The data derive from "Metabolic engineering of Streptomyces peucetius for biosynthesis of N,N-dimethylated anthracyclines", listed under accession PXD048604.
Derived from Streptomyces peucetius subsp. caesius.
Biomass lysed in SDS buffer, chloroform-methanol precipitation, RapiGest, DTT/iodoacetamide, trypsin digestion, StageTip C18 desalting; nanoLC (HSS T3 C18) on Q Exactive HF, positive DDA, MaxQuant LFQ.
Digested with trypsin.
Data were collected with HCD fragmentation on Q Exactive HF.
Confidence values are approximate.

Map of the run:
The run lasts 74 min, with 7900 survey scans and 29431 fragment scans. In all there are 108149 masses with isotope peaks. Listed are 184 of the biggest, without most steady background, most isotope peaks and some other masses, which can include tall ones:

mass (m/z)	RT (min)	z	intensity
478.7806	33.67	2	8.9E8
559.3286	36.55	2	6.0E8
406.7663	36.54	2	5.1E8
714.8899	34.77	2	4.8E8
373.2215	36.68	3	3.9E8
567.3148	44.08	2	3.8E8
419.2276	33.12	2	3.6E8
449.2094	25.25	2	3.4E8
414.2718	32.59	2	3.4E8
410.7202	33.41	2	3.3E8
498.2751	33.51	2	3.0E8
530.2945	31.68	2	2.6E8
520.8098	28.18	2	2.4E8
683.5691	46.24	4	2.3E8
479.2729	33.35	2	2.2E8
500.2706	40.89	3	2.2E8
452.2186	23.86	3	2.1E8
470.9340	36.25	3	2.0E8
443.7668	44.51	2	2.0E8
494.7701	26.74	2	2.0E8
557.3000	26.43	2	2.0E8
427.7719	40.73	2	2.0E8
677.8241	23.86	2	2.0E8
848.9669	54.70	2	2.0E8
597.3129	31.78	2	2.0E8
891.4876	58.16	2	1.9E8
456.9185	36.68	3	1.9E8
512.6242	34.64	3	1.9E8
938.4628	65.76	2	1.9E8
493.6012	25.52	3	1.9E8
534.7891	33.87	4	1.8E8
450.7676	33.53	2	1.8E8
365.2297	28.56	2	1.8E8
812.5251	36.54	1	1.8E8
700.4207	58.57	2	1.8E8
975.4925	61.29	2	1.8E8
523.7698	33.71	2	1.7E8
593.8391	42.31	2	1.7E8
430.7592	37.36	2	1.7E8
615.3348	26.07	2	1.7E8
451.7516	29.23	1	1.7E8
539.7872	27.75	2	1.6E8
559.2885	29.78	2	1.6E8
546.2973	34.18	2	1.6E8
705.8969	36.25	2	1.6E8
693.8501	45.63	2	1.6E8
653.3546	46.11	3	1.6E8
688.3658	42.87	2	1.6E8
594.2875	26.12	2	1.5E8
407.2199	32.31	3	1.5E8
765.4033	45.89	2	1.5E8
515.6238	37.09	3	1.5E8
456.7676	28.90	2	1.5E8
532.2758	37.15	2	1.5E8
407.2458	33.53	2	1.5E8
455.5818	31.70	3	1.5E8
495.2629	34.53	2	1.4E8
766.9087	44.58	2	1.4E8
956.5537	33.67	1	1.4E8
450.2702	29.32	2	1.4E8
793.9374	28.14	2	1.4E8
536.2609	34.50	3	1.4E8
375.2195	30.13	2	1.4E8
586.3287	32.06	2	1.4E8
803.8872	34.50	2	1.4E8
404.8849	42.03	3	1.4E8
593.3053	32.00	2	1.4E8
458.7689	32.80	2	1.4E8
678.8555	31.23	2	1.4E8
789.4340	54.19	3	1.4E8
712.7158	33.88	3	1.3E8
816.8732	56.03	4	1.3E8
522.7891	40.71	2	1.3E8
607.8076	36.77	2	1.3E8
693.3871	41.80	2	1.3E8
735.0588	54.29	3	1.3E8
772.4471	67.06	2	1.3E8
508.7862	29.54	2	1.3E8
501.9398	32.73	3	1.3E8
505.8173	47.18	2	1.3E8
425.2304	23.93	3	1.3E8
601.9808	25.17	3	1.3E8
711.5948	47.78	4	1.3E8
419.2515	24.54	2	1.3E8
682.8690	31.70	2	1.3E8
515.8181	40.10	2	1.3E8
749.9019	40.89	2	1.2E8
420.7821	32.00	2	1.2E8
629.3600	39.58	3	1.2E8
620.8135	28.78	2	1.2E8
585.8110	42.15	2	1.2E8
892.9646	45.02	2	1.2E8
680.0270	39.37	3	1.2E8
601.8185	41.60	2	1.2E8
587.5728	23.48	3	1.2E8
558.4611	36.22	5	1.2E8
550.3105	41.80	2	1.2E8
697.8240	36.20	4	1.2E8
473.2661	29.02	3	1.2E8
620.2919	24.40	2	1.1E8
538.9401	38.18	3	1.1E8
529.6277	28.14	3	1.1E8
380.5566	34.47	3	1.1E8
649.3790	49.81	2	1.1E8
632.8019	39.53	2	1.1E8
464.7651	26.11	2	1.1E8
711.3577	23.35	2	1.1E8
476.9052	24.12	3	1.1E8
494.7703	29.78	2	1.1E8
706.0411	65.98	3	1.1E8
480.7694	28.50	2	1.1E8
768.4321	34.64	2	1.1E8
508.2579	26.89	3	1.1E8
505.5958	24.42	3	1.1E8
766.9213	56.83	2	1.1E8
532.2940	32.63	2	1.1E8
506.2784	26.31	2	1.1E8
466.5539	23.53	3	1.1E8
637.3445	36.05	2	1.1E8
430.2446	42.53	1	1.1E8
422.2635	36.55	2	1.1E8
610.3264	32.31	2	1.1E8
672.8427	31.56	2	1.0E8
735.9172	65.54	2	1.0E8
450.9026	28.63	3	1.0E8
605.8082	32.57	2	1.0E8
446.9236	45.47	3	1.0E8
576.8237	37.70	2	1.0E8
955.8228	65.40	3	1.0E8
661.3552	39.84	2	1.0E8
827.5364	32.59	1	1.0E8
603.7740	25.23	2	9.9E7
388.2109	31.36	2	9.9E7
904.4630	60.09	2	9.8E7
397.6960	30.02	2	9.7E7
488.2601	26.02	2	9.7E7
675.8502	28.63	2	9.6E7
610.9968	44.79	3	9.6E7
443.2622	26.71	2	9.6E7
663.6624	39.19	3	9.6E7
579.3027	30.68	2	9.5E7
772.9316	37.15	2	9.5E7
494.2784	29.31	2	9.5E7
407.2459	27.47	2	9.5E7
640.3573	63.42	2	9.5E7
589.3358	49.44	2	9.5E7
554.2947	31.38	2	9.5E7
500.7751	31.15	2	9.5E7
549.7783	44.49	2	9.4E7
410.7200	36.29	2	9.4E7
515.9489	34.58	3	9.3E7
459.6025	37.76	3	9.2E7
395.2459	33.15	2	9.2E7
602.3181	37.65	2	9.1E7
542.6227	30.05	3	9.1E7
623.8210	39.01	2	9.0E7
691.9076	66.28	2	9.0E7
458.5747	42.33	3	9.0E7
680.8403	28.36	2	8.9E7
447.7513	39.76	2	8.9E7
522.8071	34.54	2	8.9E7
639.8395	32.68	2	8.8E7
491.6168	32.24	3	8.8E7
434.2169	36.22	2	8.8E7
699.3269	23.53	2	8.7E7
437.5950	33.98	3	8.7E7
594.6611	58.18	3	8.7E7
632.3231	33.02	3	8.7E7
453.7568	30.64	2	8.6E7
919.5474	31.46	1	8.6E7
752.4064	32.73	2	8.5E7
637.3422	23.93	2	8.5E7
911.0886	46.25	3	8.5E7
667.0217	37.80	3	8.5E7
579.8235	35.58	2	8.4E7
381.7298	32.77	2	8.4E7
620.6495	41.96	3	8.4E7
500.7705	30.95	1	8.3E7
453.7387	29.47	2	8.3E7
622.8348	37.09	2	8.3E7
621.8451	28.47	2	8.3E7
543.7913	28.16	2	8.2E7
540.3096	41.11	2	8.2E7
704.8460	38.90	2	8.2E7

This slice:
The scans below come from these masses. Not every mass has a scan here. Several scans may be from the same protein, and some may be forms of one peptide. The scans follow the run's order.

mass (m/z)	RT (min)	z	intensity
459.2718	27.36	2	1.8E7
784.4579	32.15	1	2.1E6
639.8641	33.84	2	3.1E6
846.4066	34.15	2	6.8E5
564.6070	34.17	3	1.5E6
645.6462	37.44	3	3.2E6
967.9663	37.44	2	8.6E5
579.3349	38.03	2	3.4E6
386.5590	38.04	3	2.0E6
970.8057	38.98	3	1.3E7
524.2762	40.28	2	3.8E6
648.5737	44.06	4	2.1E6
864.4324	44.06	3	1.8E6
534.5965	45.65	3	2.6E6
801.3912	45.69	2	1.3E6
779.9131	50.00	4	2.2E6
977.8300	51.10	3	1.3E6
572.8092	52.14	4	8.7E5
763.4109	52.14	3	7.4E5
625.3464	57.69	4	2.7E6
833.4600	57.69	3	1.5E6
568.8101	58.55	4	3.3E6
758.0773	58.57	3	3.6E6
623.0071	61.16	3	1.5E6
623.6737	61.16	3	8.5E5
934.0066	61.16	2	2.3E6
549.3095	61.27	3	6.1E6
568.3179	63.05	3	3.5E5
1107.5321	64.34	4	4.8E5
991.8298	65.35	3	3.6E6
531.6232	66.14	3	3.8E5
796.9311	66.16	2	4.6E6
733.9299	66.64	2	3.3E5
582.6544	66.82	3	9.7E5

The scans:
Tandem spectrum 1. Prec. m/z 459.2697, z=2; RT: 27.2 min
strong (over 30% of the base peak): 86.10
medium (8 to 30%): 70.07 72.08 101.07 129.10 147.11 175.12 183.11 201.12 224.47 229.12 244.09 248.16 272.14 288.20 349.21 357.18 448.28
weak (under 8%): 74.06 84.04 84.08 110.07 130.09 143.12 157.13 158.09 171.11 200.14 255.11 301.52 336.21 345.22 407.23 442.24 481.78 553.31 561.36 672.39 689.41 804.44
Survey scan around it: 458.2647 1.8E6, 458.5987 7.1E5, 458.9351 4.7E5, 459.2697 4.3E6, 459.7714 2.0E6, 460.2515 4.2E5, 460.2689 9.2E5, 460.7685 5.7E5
Likeliest peptide: LDQLVTTK [very high]
Labelled peaks: 147.11 = y(1) | 248.16 = y(2) | 349.21 = y(3) | 448.28 = y(4) | 561.36 = y(5) | 804.44 = y(7) | 229.12 = b(2) | 357.18 = b(3) | 129.10 = y(1)-H2O | 130.09 = y(1)-NH3 | 672.39 = y(6)-NH3 | 336.21 = y(6)-H2O^2+ | 201.12 = a(2) | 244.09 = int. DQ | 72.08 = immonium V | 74.06 = immonium T | 84.04 = immonium Q-NH3 | 84.08 = immonium K-NH3 | 86.10 = immonium L/I | 101.07 = immonium Q

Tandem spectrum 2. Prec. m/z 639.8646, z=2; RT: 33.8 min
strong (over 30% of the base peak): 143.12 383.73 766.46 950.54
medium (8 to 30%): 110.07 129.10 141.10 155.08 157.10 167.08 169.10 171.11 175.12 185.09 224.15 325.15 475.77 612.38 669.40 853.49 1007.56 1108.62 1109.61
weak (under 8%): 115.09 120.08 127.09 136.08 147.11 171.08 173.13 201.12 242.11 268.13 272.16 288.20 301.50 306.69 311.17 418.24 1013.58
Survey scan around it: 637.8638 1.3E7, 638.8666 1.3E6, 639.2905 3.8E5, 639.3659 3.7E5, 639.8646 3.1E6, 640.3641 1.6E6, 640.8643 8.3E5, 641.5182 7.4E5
Likeliest peptide: AVTGPSPGPVQIR [very high]
Labelled peaks: 175.12 = y(1) | 288.20 = y(2) | 612.38 = y(5) | 669.40 = y(6) | 766.46 = y(7) | 383.73 = y(7)^2+ | 853.49 = y(8) | 950.54 = y(9) | 475.77 = y(9)^2+ | 1007.56 = y(10) | 1108.62 = y(11) | 171.11 = b(2) | 272.16 = b(3) | 418.24 = y(8)-H2O^2+ | 311.17 = b(4)-H2O | 143.12 = a(2) | 127.09 = int. GP-CO | 155.08 = int. GP | 157.10 = int. PS-CO | 167.08 = int. PS-H2O | 173.13 = int. VT-CO | 185.09 = int. PS | 201.12 = int. VT | 242.11 = int. GPS

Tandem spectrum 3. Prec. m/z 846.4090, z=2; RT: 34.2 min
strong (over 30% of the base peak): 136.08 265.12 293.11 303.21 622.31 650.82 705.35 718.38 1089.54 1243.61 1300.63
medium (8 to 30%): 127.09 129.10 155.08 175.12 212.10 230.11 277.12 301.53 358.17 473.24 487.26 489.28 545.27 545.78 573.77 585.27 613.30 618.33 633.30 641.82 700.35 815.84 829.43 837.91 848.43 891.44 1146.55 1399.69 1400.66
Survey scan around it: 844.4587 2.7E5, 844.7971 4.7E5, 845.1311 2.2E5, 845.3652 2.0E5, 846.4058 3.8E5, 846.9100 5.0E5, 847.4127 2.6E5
Likeliest peptide: YQ(+0.98)VGPGPTWSEADRK [high]
Labelled peaks: 303.21 = y(2) | 489.28 = y(4) | 618.33 = y(5) | 705.35 = y(6) | 891.44 = y(7) | 1089.54 = y(9) | 545.27 = y(9)^2+ | 1146.55 = y(10) | 573.77 = y(10)^2+ | 1243.61 = y(11) | 622.31 = y(11)^2+ | 1300.63 = y(12) | 650.82 = y(12)^2+ | 1399.69 = y(13) | 700.35 = y(13)^2+ | 293.11 = b(2) | 129.10 = y(1)-H2O | 613.30 = y(11)-H2O^2+ | 641.82 = y(12)-H2O^2+ | 585.27 = b(6)-H2O | 265.12 = a(2) | 127.09 = int. GP-CO | 155.08 = int. GP | 212.10 = int. GPG | 136.08 = immonium Y

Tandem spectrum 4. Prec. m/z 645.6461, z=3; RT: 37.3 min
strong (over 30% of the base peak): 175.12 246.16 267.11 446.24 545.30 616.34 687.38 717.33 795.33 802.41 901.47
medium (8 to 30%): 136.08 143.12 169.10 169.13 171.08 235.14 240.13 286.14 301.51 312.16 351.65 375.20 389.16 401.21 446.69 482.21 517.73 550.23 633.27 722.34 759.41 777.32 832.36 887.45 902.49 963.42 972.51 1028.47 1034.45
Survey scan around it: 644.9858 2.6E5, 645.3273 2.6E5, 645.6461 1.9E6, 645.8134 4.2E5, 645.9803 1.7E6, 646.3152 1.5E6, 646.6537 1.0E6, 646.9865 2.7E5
Likeliest peptide: HEPDATSGPAAVDAAVAEAR [very high]
Labelled peaks: 175.12 = y(1) | 246.16 = y(2) | 375.20 = y(3) | 446.24 = y(4) | 545.30 = y(5) | 616.34 = y(6) | 687.38 = y(7) | 802.41 = y(8) | 901.47 = y(9) | 972.51 = y(10) | 267.11 = b(2) | 550.23 = b(5) | 795.33 = b(8) | 446.69 = b(9)^2+ | 963.42 = b(10) | 482.21 = b(10)^2+ | 1034.45 = b(11) | 517.73 = b(11)^2+ | 633.27 = b(6)-H2O | 777.32 = b(8)-H2O | 389.16 = b(8)-H2O^2+ | 169.10 = int. PA | 240.13 = int. PAA | 286.14 = int. AVD

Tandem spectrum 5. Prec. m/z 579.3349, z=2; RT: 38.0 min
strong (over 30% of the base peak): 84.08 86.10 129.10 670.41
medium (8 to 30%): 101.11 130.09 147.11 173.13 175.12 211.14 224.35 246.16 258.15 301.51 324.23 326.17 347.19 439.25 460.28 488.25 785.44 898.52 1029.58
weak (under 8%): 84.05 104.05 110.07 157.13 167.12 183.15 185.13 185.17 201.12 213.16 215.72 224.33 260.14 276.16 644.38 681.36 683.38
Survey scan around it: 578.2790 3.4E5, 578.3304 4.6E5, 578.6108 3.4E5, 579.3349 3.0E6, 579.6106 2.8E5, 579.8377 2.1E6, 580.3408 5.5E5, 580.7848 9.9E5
Likeliest peptide: KMIDPLIAEK [very high]
Labelled peaks: 147.11 = y(1) | 276.16 = y(2) | 347.19 = y(3) | 460.28 = y(4) | 670.41 = y(6) | 785.44 = y(7) | 898.52 = y(8) | 1029.58 = y(9) | 260.14 = b(2) | 488.25 = b(4) | 129.10 = y(1)-H2O | 130.09 = y(1)-NH3 | 258.15 = y(2)-H2O | 681.36 = b(6)-NH3 | 101.11 = a(1) | 324.23 = int. PLI | 326.17 = int. IDP | 439.25 = int. IDPL | 84.05 = immonium E-H2O | 84.08 = immonium K-NH3 | 86.10 = immonium L/I | 104.05 = immonium M

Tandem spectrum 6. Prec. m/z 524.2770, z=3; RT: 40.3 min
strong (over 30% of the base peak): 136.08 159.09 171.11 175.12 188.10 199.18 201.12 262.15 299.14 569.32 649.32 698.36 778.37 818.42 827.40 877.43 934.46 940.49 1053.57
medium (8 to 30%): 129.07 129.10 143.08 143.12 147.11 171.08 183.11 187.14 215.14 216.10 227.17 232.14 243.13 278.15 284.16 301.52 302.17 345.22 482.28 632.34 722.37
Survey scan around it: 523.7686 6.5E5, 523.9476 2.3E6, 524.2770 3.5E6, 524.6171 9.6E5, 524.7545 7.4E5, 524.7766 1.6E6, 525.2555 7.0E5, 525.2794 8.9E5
Likeliest peptide: NTSTILIEESHLGR at M+1 [moderate] / N(+0.98)TSTILIEESHLGR [very low]
Labelled peaks (first sequence): 175.12 = y(1) | 232.14 = y(2) | 345.22 = y(3) | 482.28 = y(4) | 569.32 = y(5) | 698.36 = y(6) | 827.40 = y(7) | 940.49 = y(8) | 1053.57 = y(9) | 216.10 = b(2) | 188.10 = a(2) | 284.16 = int. STI-H2O | 302.17 = int. STI

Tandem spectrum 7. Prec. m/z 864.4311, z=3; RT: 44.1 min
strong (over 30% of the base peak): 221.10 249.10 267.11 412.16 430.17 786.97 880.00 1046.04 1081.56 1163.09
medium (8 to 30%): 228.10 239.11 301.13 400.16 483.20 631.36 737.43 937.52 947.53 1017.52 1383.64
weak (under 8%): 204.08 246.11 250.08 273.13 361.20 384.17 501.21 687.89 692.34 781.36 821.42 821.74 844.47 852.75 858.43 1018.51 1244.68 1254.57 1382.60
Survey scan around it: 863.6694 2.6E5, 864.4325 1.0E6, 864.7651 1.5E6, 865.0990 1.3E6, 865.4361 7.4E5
Likeliest peptide: EHYAGC(+57.02)DADVVIGTRPGLTAYVAR [very high]
Labelled peaks: 947.53 = y(9) | 631.36 = y(12)^2+ | 687.89 = y(13)^2+ | 737.43 = y(14)^2+ | 786.97 = y(15)^2+ | 844.47 = y(16)^2+ | 880.00 = y(17)^2+ | 937.52 = y(18)^2+ | 1017.52 = y(19)^2+ | 1046.04 = y(20)^2+ | 1081.56 = y(21)^2+ | 1163.09 = y(22)^2+ | 821.42 = y(23)^3+ | 267.11 = b(2) | 430.17 = b(3) | 501.21 = b(4) | 1244.68 = y(12)-NH3 | 249.10 = b(2)-H2O | 412.16 = b(3)-H2O | 483.20 = b(4)-H2O | 239.11 = a(2) | 858.43 = precursor-H2O^3+ | 273.13 = int. HY-CO | 301.13 = int. HY

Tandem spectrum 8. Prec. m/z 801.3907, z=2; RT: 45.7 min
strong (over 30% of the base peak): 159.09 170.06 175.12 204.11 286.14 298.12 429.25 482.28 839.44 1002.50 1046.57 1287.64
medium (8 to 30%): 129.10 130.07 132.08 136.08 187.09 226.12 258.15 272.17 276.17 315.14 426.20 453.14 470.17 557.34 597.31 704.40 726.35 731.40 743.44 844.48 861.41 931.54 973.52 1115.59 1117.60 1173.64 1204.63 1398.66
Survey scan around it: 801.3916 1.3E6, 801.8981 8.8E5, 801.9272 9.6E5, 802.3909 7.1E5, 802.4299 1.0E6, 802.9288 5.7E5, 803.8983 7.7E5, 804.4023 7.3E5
Likeliest peptide: WQGDLYLEDGLHR [very high]
Labelled peaks: 175.12 = y(1) | 482.28 = y(4) | 597.31 = y(5) | 726.35 = y(6) | 839.44 = y(7) | 1002.50 = y(8) | 1115.59 = y(9) | 1287.64 = y(11) | 1398.66 = y(12)-NH3 | 298.12 = b(2)-NH3 | 470.17 = b(4)-NH3 | 286.14 = int. GDL | 136.08 = immonium Y | 159.09 = immonium W

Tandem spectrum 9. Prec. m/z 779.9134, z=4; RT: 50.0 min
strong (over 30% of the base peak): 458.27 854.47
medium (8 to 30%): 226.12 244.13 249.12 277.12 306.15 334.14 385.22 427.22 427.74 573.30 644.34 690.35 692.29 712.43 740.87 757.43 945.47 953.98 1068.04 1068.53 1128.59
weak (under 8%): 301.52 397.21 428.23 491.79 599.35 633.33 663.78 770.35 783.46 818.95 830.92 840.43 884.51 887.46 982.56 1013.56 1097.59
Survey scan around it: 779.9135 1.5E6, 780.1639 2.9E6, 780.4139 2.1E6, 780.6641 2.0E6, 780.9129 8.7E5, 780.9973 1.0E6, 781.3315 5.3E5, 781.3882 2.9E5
Likeliest peptide: RLDLTIATEDHNTPTLDIDKPIADPVSR [very high]
Labelled peaks: 458.27 = y(4) | 573.30 = y(5) | 644.34 = y(6) | 757.43 = y(7) | 854.47 = y(8) | 427.74 = y(8)^2+ | 982.56 = y(9) | 491.79 = y(9)^2+ | 1097.59 = y(10) | 818.95 = y(15)^2+ | 385.22 = b(3) | 599.35 = b(5) | 712.43 = b(6) | 783.46 = b(7) | 884.51 = b(8) | 1013.56 = b(9) | 1128.59 = b(10) | 633.33 = b(11)^2+ | 690.35 = b(12)^2+ | 740.87 = b(13)^2+ | 953.98 = b(17)^2+ | 1068.04 = b(19)^2+ | 830.92 = b(15)-H2O^2+ | 887.46 = b(16)-H2O^2+ | 945.47 = b(17)-NH3^2+ | 244.13 = int. DK | 397.21 = int. PIAD | 427.22 = int. PTLD

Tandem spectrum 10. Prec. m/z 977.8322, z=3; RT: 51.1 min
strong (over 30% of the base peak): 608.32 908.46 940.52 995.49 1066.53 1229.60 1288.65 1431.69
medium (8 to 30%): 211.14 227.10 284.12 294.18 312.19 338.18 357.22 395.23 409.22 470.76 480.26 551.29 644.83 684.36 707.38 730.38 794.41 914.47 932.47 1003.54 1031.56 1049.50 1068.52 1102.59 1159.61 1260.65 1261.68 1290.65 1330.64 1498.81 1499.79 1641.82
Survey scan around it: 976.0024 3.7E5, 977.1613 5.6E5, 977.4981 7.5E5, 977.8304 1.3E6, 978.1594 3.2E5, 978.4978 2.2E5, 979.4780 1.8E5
Likeliest peptide: TVRFPETTVAGEPITTYASNSVGAAAYR at M+2 [very high]
Labelled peaks: 338.18 = y(2) | 409.22 = y(3) | 480.26 = y(4) | 551.29 = y(5) | 608.32 = y(6) | 707.38 = y(7) | 794.41 = y(8) | 908.46 = y(9) | 995.49 = y(10) | 1066.53 = y(11) | 1229.60 = y(12) | 1330.64 = y(13) | 1431.69 = y(14) | 1641.82 = y(16) | 357.22 = b(3) | 730.38 = b(6) | 932.47 = b(8) | 1031.56 = b(9) | 1102.59 = b(10) | 1159.61 = b(11) | 1288.65 = b(12) | 644.83 = b(12)^2+ | 1498.81 = b(14) | 1068.52 = b(20)^2+ | 1049.50 = y(11)-NH3 | 914.47 = b(8)-H2O | 684.36 = b(13)-H2O^2+ | 1260.65 = a(12) | 211.14 = int. PI | 227.10 = int. PE | 284.12 = int. GEP | 294.18 = int. PIT-H2O | 312.19 = int. PIT

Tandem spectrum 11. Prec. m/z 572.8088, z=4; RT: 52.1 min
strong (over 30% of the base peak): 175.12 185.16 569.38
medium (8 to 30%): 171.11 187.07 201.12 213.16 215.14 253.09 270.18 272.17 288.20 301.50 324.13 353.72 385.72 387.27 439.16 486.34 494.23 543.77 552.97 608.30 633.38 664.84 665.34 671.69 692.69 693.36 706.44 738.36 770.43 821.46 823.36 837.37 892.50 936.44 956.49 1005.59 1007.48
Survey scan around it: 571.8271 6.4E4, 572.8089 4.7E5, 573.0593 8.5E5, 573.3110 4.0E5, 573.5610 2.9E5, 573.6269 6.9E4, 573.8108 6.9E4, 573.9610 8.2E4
Likeliest peptide: IVGIGEHDVDLALADHM(+15.99)VVLR [high]
Labelled peaks: 175.12 = y(1) | 288.20 = y(2) | 387.27 = y(3) | 486.34 = y(4) | 633.38 = y(5) | 770.43 = y(6) | 385.72 = y(6)^2+ | 956.49 = y(8) | 692.69 = y(19)^3+ | 213.16 = b(2) | 270.18 = b(3) | 569.38 = y(5)-CH4SO | 706.44 = y(6)-CH4SO | 353.72 = y(6)-CH4SO^2+ | 821.46 = y(7)-CH4SO | 892.50 = y(8)-CH4SO | 1005.59 = y(9)-CH4SO | 185.16 = a(2) | 324.13 = int. GEH | 439.16 = int. GEHD

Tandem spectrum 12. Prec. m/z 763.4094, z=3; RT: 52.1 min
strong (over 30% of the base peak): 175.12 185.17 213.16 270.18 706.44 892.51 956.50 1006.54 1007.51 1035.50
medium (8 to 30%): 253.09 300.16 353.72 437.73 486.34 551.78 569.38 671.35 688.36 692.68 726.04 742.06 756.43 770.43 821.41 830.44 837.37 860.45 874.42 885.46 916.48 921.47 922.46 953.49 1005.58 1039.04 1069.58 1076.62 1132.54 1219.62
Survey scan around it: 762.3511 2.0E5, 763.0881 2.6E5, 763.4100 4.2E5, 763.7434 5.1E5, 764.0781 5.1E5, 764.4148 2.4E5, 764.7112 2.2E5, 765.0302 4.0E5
Same neutral mass as scan 11, at another charge and at about the same time. Shared peaks include scan 11's b(2), b(3), y(1), y(4), y(6), y(8) and y(19)^3+.
Likeliest peptide: IVGIGEHDVDLALADHM(+15.99)VVLR [very high]
Labelled peaks: 175.12 = y(1) | 486.34 = y(4) | 770.43 = y(6) | 885.46 = y(7) | 956.50 = y(8) | 1069.58 = y(9) | 860.45 = y(15)^2+ | 953.49 = y(17)^2+ | 692.68 = y(19)^3+ | 213.16 = b(2) | 270.18 = b(3) | 821.41 = b(8) | 1035.50 = b(10) | 1219.62 = b(12) | 569.38 = y(5)-CH4SO | 706.44 = y(6)-CH4SO | 1076.62 = y(10)-CH4SO | 921.47 = y(17)-CH4SO^2+ | 185.17 = a(2) | 1007.51 = a(10) | 253.09 = int. HD | 300.16 = int. IGE

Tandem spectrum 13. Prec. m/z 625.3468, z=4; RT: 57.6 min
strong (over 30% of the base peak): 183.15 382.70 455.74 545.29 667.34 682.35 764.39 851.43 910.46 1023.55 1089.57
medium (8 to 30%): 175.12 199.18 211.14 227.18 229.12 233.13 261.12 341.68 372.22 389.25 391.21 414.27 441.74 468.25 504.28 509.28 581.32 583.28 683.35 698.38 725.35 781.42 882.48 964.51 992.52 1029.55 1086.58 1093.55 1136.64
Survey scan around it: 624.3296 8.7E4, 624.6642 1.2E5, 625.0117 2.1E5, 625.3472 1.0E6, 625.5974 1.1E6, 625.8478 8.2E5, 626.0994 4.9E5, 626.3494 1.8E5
Likeliest peptide: IGPTGRPLPYFPIPGPLTDHGPAK [high]
Labelled peaks: 372.22 = y(4) | 509.28 = y(5) | 725.35 = y(7) | 468.25 = y(9)^2+ | 992.52 = y(10) | 1089.57 = y(11) | 545.29 = y(11)^2+

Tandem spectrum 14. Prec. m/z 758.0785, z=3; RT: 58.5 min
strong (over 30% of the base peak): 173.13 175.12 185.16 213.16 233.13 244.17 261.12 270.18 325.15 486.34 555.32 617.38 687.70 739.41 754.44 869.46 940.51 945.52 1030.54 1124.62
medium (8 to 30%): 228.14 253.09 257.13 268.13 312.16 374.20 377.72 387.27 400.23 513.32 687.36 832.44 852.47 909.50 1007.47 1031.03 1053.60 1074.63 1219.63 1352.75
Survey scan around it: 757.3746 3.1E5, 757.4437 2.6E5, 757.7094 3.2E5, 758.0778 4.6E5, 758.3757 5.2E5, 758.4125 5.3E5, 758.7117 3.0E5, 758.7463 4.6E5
Compared with scan 11, the neutral mass is about 15.99 Da lighter. Shared peaks include that scan's b(2), b(3), y(1), y(3) and y(4). Moved by the same mass, divided by the ion's charge: scan 11's y(5) to 617.38, y(6) to 754.44, y(6)^2+ to 377.72, y(8) to 940.51, y(19)^3+ to 687.36.
Likeliest peptide: IVGIGEHDVDLALADHMVVLR [very high]
Labelled peaks: 175.12 = y(1) | 387.27 = y(3) | 486.34 = y(4) | 617.38 = y(5) | 754.44 = y(6) | 377.72 = y(6)^2+ | 869.46 = y(7) | 940.51 = y(8) | 1053.60 = y(9) | 1124.62 = y(10) | 1352.75 = y(12) | 1030.54 = y(19)^2+ | 687.36 = y(19)^3+ | 213.16 = b(2) | 270.18 = b(3) | 1219.63 = b(12) | 185.16 = a(2) | 228.14 = int. GIG | 253.09 = int. HD | 687.70 = y(19)^3+ iso1

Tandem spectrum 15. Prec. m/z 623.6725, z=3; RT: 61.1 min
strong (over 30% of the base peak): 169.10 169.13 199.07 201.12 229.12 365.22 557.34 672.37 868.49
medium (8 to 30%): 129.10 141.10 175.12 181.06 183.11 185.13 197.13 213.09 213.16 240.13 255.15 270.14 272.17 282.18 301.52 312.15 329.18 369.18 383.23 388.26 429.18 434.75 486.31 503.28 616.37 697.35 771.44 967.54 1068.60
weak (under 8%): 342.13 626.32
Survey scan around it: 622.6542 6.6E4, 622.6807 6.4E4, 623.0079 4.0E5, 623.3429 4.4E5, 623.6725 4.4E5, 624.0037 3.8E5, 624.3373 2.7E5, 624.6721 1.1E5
Likeliest peptide: DLMSAPAITVPVDATLPR at M+2 [very high]
Labelled peaks: 175.12 = y(1) | 272.17 = y(2) | 486.31 = y(4) | 557.34 = y(5) | 672.37 = y(6) | 771.44 = y(7) | 868.49 = y(8) | 434.75 = y(8)^2+ | 967.54 = y(9) | 1068.60 = y(10) | 229.12 = b(2) | 255.15 = y(2)-NH3 | 429.18 = b(4)-H2O | 201.12 = a(2) | 141.10 = int. AP-CO | 169.10 = int. AP | 169.13 = int. VP-CO | 185.13 = int. AI | 197.13 = int. VP | 240.13 = int. APA | 282.18 = int. PAI | 312.15 = int. PVD | 383.23 = int. PAIT

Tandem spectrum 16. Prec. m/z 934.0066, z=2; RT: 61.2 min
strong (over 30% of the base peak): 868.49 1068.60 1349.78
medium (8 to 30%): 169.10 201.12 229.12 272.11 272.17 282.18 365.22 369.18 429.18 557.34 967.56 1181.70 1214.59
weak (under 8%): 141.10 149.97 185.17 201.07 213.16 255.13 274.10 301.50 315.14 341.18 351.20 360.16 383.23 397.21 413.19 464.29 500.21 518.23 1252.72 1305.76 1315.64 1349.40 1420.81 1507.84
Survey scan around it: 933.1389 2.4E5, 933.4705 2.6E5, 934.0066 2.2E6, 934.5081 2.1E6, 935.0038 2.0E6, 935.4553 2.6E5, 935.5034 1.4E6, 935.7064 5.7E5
Likeliest peptide: DLMSAPAITVPVDATLPR [very high]
Labelled peaks: 272.17 = y(2) | 557.34 = y(5) | 868.49 = y(8) | 967.56 = y(9) | 1068.60 = y(10) | 1181.70 = y(11) | 1252.72 = y(12) | 1349.78 = y(13) | 1420.81 = y(14) | 1507.84 = y(15) | 229.12 = b(2) | 360.16 = b(3) | 518.23 = b(5) | 429.18 = b(4)-H2O | 500.21 = b(5)-H2O | 201.12 = a(2) | 141.10 = int. AP-CO | 169.10 = int. AP | 282.18 = int. PAI

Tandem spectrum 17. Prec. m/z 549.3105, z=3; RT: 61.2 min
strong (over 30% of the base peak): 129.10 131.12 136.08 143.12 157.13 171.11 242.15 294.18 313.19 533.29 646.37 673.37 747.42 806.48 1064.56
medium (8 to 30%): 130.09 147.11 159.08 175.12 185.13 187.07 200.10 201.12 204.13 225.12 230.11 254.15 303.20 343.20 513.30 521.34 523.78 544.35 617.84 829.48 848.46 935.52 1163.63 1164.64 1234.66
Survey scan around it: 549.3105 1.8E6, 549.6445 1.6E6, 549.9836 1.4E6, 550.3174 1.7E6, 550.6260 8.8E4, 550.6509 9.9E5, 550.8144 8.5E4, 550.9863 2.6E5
Likeliest peptide: VALQAVEEGLDKVFK [very high]
Labelled peaks: 147.11 = y(1) | 294.18 = y(2) | 521.34 = y(4) | 806.48 = y(7) | 935.52 = y(8) | 1064.56 = y(9) | 1163.63 = y(10) | 1234.66 = y(11) | 617.84 = y(11)^2+ | 171.11 = b(2) | 129.10 = y(1)-H2O | 130.09 = y(1)-NH3 | 523.78 = y(9)-H2O^2+ | 143.12 = a(2) | 313.19 = int. ALQ | 343.20 = int. DKV | 1164.64 = y(10) iso1

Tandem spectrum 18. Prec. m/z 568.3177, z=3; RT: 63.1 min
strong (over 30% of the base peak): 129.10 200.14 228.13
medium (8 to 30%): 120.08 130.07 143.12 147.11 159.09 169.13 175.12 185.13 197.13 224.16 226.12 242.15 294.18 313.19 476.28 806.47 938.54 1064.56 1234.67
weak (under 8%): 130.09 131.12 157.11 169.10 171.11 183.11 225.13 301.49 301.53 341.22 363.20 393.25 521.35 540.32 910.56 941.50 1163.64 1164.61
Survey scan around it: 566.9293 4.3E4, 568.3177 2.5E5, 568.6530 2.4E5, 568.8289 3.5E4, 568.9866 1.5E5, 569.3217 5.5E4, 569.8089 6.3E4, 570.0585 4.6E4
Against scan 17, this peptide measures about 57.02 Da heavier. Shared peaks include scan 17's y(1), y(2), y(4), y(7), y(9), y(10) and y(11). Moved by the same mass: scan 17's b(2) to 228.13.
Likeliest peptide: (+57.02)-VALQAVEEGLDKVFK [moderate]
Labelled peaks: 147.11 = y(1) | 294.18 = y(2) | 393.25 = y(3) | 197.13 = y(3)^2+ | 521.35 = y(4) | 806.47 = y(7) | 1064.56 = y(9) | 1163.64 = y(10) | 1234.67 = y(11) | 228.13 = b(2) | 341.22 = b(3) | 540.32 = b(5) | 130.09 = y(1)-NH3 | 129.10 = a(1) | 200.14 = a(2) | 143.12 = int. AV-CO | 171.11 = int. AV | 185.13 = int. AL | 242.15 = int. LQ | 313.19 = int. ALQ | 120.08 = immonium F

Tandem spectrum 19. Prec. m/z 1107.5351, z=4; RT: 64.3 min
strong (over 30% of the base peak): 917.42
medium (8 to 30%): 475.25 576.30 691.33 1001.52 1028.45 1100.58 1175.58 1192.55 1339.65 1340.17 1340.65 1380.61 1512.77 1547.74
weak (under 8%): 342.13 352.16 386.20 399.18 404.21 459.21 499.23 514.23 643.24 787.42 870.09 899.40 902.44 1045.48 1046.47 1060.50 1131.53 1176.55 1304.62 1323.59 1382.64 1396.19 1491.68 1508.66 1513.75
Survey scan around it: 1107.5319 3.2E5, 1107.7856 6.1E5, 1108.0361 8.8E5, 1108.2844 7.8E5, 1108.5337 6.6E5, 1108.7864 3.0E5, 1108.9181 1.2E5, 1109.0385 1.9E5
Likeliest peptide: VDTTKLEDVVGQFDPTHPEQLQEALQQGMFQPEDTAEQK [high]
Labelled peaks: 404.21 = y(3) | 475.25 = y(4) | 576.30 = y(5) | 691.33 = y(6) | 917.42 = y(8) | 459.21 = y(8)^2+ | 1045.48 = y(9) | 1192.55 = y(10) | 1323.59 = y(11) | 1380.61 = y(12) | 1508.66 = y(13) | 787.42 = b(7) | 902.44 = b(8) | 1001.52 = b(9) | 1100.58 = b(10) | 1547.74 = b(14) | 1175.58 = b(21)^2+ | 1339.65 = b(24)^2+ | 1396.19 = b(25)^2+ | 386.20 = y(3)-H2O | 899.40 = y(8)-H2O | 1028.45 = y(9)-NH3 | 514.23 = y(9)-H2O^2+ | 399.18 = b(4)-H2O | 342.13 = int. PED | 1046.47 = y(9) iso1

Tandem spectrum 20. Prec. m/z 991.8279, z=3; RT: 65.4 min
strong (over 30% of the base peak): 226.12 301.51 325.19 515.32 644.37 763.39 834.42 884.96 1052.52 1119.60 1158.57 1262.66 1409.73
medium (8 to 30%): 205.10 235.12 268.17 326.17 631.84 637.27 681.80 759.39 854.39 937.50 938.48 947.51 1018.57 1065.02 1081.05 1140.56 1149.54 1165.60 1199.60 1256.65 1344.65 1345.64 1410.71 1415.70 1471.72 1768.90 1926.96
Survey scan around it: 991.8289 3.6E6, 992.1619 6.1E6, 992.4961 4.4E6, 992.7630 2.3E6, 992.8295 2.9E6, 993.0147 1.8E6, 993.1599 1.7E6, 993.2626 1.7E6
Likeliest peptide: GFFPQVGIDEDPVTGSAHTALAPFWSAR [high]
Labelled peaks: 763.39 = y(6) | 834.42 = y(7) | 947.51 = y(8) | 1018.57 = y(9) | 1119.60 = y(10) | 1256.65 = y(11) | 1471.72 = y(14) | 1768.90 = y(17) | 884.96 = y(17)^2+ | 1149.54 = y(22)^2+ | 205.10 = b(2) | 1140.56 = y(22)-H2O^2+ | 325.19 = int. PQV

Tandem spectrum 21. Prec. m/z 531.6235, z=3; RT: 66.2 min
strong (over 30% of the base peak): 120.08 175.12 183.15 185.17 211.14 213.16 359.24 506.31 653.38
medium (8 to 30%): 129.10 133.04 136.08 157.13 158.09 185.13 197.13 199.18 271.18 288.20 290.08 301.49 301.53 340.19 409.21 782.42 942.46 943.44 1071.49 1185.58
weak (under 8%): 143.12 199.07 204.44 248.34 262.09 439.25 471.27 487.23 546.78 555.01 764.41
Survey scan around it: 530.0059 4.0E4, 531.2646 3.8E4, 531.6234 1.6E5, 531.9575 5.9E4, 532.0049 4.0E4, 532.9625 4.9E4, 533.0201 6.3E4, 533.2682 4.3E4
Likeliest peptide: VIVPLEC(+57.02)EFFALR [very high]
Labelled peaks: 175.12 = y(1) | 288.20 = y(2) | 359.24 = y(3) | 506.31 = y(4) | 653.38 = y(5) | 782.42 = y(6) | 942.46 = y(7) | 1071.49 = y(8) | 213.16 = b(2) | 158.09 = y(1)-NH3 | 271.18 = y(2)-NH3 | 764.41 = y(6)-H2O | 185.17 = a(2) | 157.13 = int. AL-CO | 183.15 = int. PL-CO | 185.13 = int. AL | 197.13 = int. VP | 211.14 = int. PL | 262.09 = int. EC(+57.02)-CO | 290.08 = int. EC(+57.02) | 340.19 = int. PLE | 439.25 = int. VPLE | 120.08 = immonium F | 133.04 = immonium C(cam)

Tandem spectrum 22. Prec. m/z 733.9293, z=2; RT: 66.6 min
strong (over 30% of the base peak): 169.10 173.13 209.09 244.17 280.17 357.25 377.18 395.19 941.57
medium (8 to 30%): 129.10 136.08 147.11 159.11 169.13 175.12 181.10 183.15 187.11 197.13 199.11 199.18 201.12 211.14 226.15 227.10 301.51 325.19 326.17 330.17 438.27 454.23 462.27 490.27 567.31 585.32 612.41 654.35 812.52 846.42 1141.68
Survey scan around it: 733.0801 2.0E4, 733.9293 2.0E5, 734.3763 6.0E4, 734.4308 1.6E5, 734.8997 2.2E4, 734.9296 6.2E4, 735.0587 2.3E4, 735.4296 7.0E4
Likeliest peptide: EPVSIESLAALLPK [very high]
Labelled peaks: 147.11 = y(1) | 244.17 = y(2) | 357.25 = y(3) | 612.41 = y(6) | 812.52 = y(8) | 941.57 = y(9) | 1141.68 = y(11) | 227.10 = b(2) | 326.17 = b(3) | 129.10 = y(1)-H2O | 226.15 = y(2)-H2O | 209.09 = b(2)-H2O | 395.19 = b(4)-H2O | 199.11 = a(2) | 159.11 = int. VS-CO | 169.10 = int. VS-H2O | 169.13 = int. PV-CO | 173.13 = int. SI-CO | 183.15 = int. LP-CO | 187.11 = int. VS | 197.13 = int. PV | 201.12 = int. SI | 211.14 = int. LP | 330.17 = int. SIE

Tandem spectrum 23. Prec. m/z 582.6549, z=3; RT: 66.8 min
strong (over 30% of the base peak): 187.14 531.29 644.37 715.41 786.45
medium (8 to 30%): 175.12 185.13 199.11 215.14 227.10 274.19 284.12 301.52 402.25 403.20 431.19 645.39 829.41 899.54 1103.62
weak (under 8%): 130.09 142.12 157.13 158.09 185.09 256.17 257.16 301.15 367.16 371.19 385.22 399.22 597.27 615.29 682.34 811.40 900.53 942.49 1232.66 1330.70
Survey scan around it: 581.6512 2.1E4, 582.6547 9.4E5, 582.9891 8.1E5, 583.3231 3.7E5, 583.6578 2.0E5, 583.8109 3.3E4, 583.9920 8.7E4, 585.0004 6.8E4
Likeliest peptide: TITTPEGFLAALEQVR [very high]
Labelled peaks: 175.12 = y(1) | 274.19 = y(2) | 402.25 = y(3) | 531.29 = y(4) | 644.37 = y(5) | 715.41 = y(6) | 786.45 = y(7) | 899.54 = y(8) | 1103.62 = y(10) | 1232.66 = y(11) | 215.14 = b(2) | 158.09 = y(1)-NH3 | 257.16 = y(2)-NH3 | 385.22 = y(3)-NH3 | 399.22 = b(4)-H2O | 682.34 = b(7)-H2O | 829.41 = b(8)-H2O | 942.49 = b(9)-H2O | 187.14 = a(2) | 157.13 = int. LA-CO | 185.13 = int. LA | 199.11 = int. TP | 227.10 = int. PE | 256.17 = int. LAA | 284.12 = int. PEG | 371.19 = int. LEQ | 431.19 = int. PEGF

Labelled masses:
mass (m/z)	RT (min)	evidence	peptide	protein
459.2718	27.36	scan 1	LDQLVTTK	Type II toxin-antitoxin system VapB family antitoxin (A0ABY6I808)
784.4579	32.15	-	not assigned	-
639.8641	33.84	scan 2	AVTGPSPGPVQIR	-
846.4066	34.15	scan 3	YQ(+0.98)VGPGPTWSEADRK	-
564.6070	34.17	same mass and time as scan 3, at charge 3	YQ(+0.98)VGPGPTWSEADRK	-
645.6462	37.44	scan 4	HEPDATSGPAAVDAAVAEAR	-
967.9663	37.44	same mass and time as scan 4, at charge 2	HEPDATSGPAAVDAAVAEAR	-
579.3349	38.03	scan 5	KMIDPLIAEK	-
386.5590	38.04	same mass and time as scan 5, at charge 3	KMIDPLIAEK	-
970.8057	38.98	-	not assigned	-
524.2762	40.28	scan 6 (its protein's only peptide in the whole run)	NTSTILIEESHLGR at M+1 (uncertain)	methylmalonyl-CoA mutase (A0ABY6I028) (rests on one peptide)
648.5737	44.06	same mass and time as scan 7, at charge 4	EHYAGC(+57.02)DADVVIGTRPGLTAYVAR	-
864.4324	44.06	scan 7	EHYAGC(+57.02)DADVVIGTRPGLTAYVAR	-
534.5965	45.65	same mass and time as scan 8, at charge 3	WQGDLYLEDGLHR	Type II toxin-antitoxin system VapB family antitoxin (A0ABY6I808)
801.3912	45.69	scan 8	WQGDLYLEDGLHR	Type II toxin-antitoxin system VapB family antitoxin (A0ABY6I808)
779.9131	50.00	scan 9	RLDLTIATEDHNTPTLDIDKPIADPVSR	leuC
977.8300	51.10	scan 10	TVRFPETTVAGEPITTYASNSVGAAAYR at M+2	ParA family protein (A0ABY6IHD8)
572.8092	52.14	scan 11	IVGIGEHDVDLALADHM(+15.99)VVLR	-
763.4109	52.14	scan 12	IVGIGEHDVDLALADHM(+15.99)VVLR	-
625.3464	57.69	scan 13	IGPTGRPLPYFPIPGPLTDHGPAK	ParA family protein (A0ABY6IHD8)
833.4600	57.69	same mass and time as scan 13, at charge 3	IGPTGRPLPYFPIPGPLTDHGPAK	ParA family protein (A0ABY6IHD8)
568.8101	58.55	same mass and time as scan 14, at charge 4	IVGIGEHDVDLALADHMVVLR	-
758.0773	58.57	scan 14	IVGIGEHDVDLALADHMVVLR	-
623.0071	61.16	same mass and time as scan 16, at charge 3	DLMSAPAITVPVDATLPR	-
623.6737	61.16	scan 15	DLMSAPAITVPVDATLPR at M+2	-
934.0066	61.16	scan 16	DLMSAPAITVPVDATLPR	-
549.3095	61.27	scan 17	VALQAVEEGLDKVFK	leuC
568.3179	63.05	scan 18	(+57.02)-VALQAVEEGLDKVFK (uncertain)	leuC, if the peptide is right
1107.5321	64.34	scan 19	VDTTKLEDVVGQFDPTHPEQLQEALQQGMFQPEDTAEQK	-
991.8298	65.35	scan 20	GFFPQVGIDEDPVTGSAHTALAPFWSAR	-
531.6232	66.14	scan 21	VIVPLEC(+57.02)EFFALR	ParA family protein (A0ABY6IHD8)
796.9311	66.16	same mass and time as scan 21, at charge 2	VIVPLEC(+57.02)EFFALR	ParA family protein (A0ABY6IHD8)
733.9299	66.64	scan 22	EPVSIESLAALLPK	-
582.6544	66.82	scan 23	TITTPEGFLAALEQVR	-

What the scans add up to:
- Scans 1 and 8: 2 peptides of Type II toxin-antitoxin system VapB family antitoxin (OGH68_17680, A0ABY6I808). These scans cover residues 33-40 and 66-78 of its 98 residues.
- Scans 9 and 17: 2 peptides of 3-isopropylmalate dehydratase large subunit (leuC, A0ABY6ICB7). These scans cover residues 53-80 and 382-396 of its 474 residues. Scan 18 may belong here too.
- Scans 10, 13 and 21: 3 peptides of ParA family protein (OGH68_07655, A0ABY6IHD8). These scans cover residues 105-128, 270-282 and 342-369 of its 382 residues.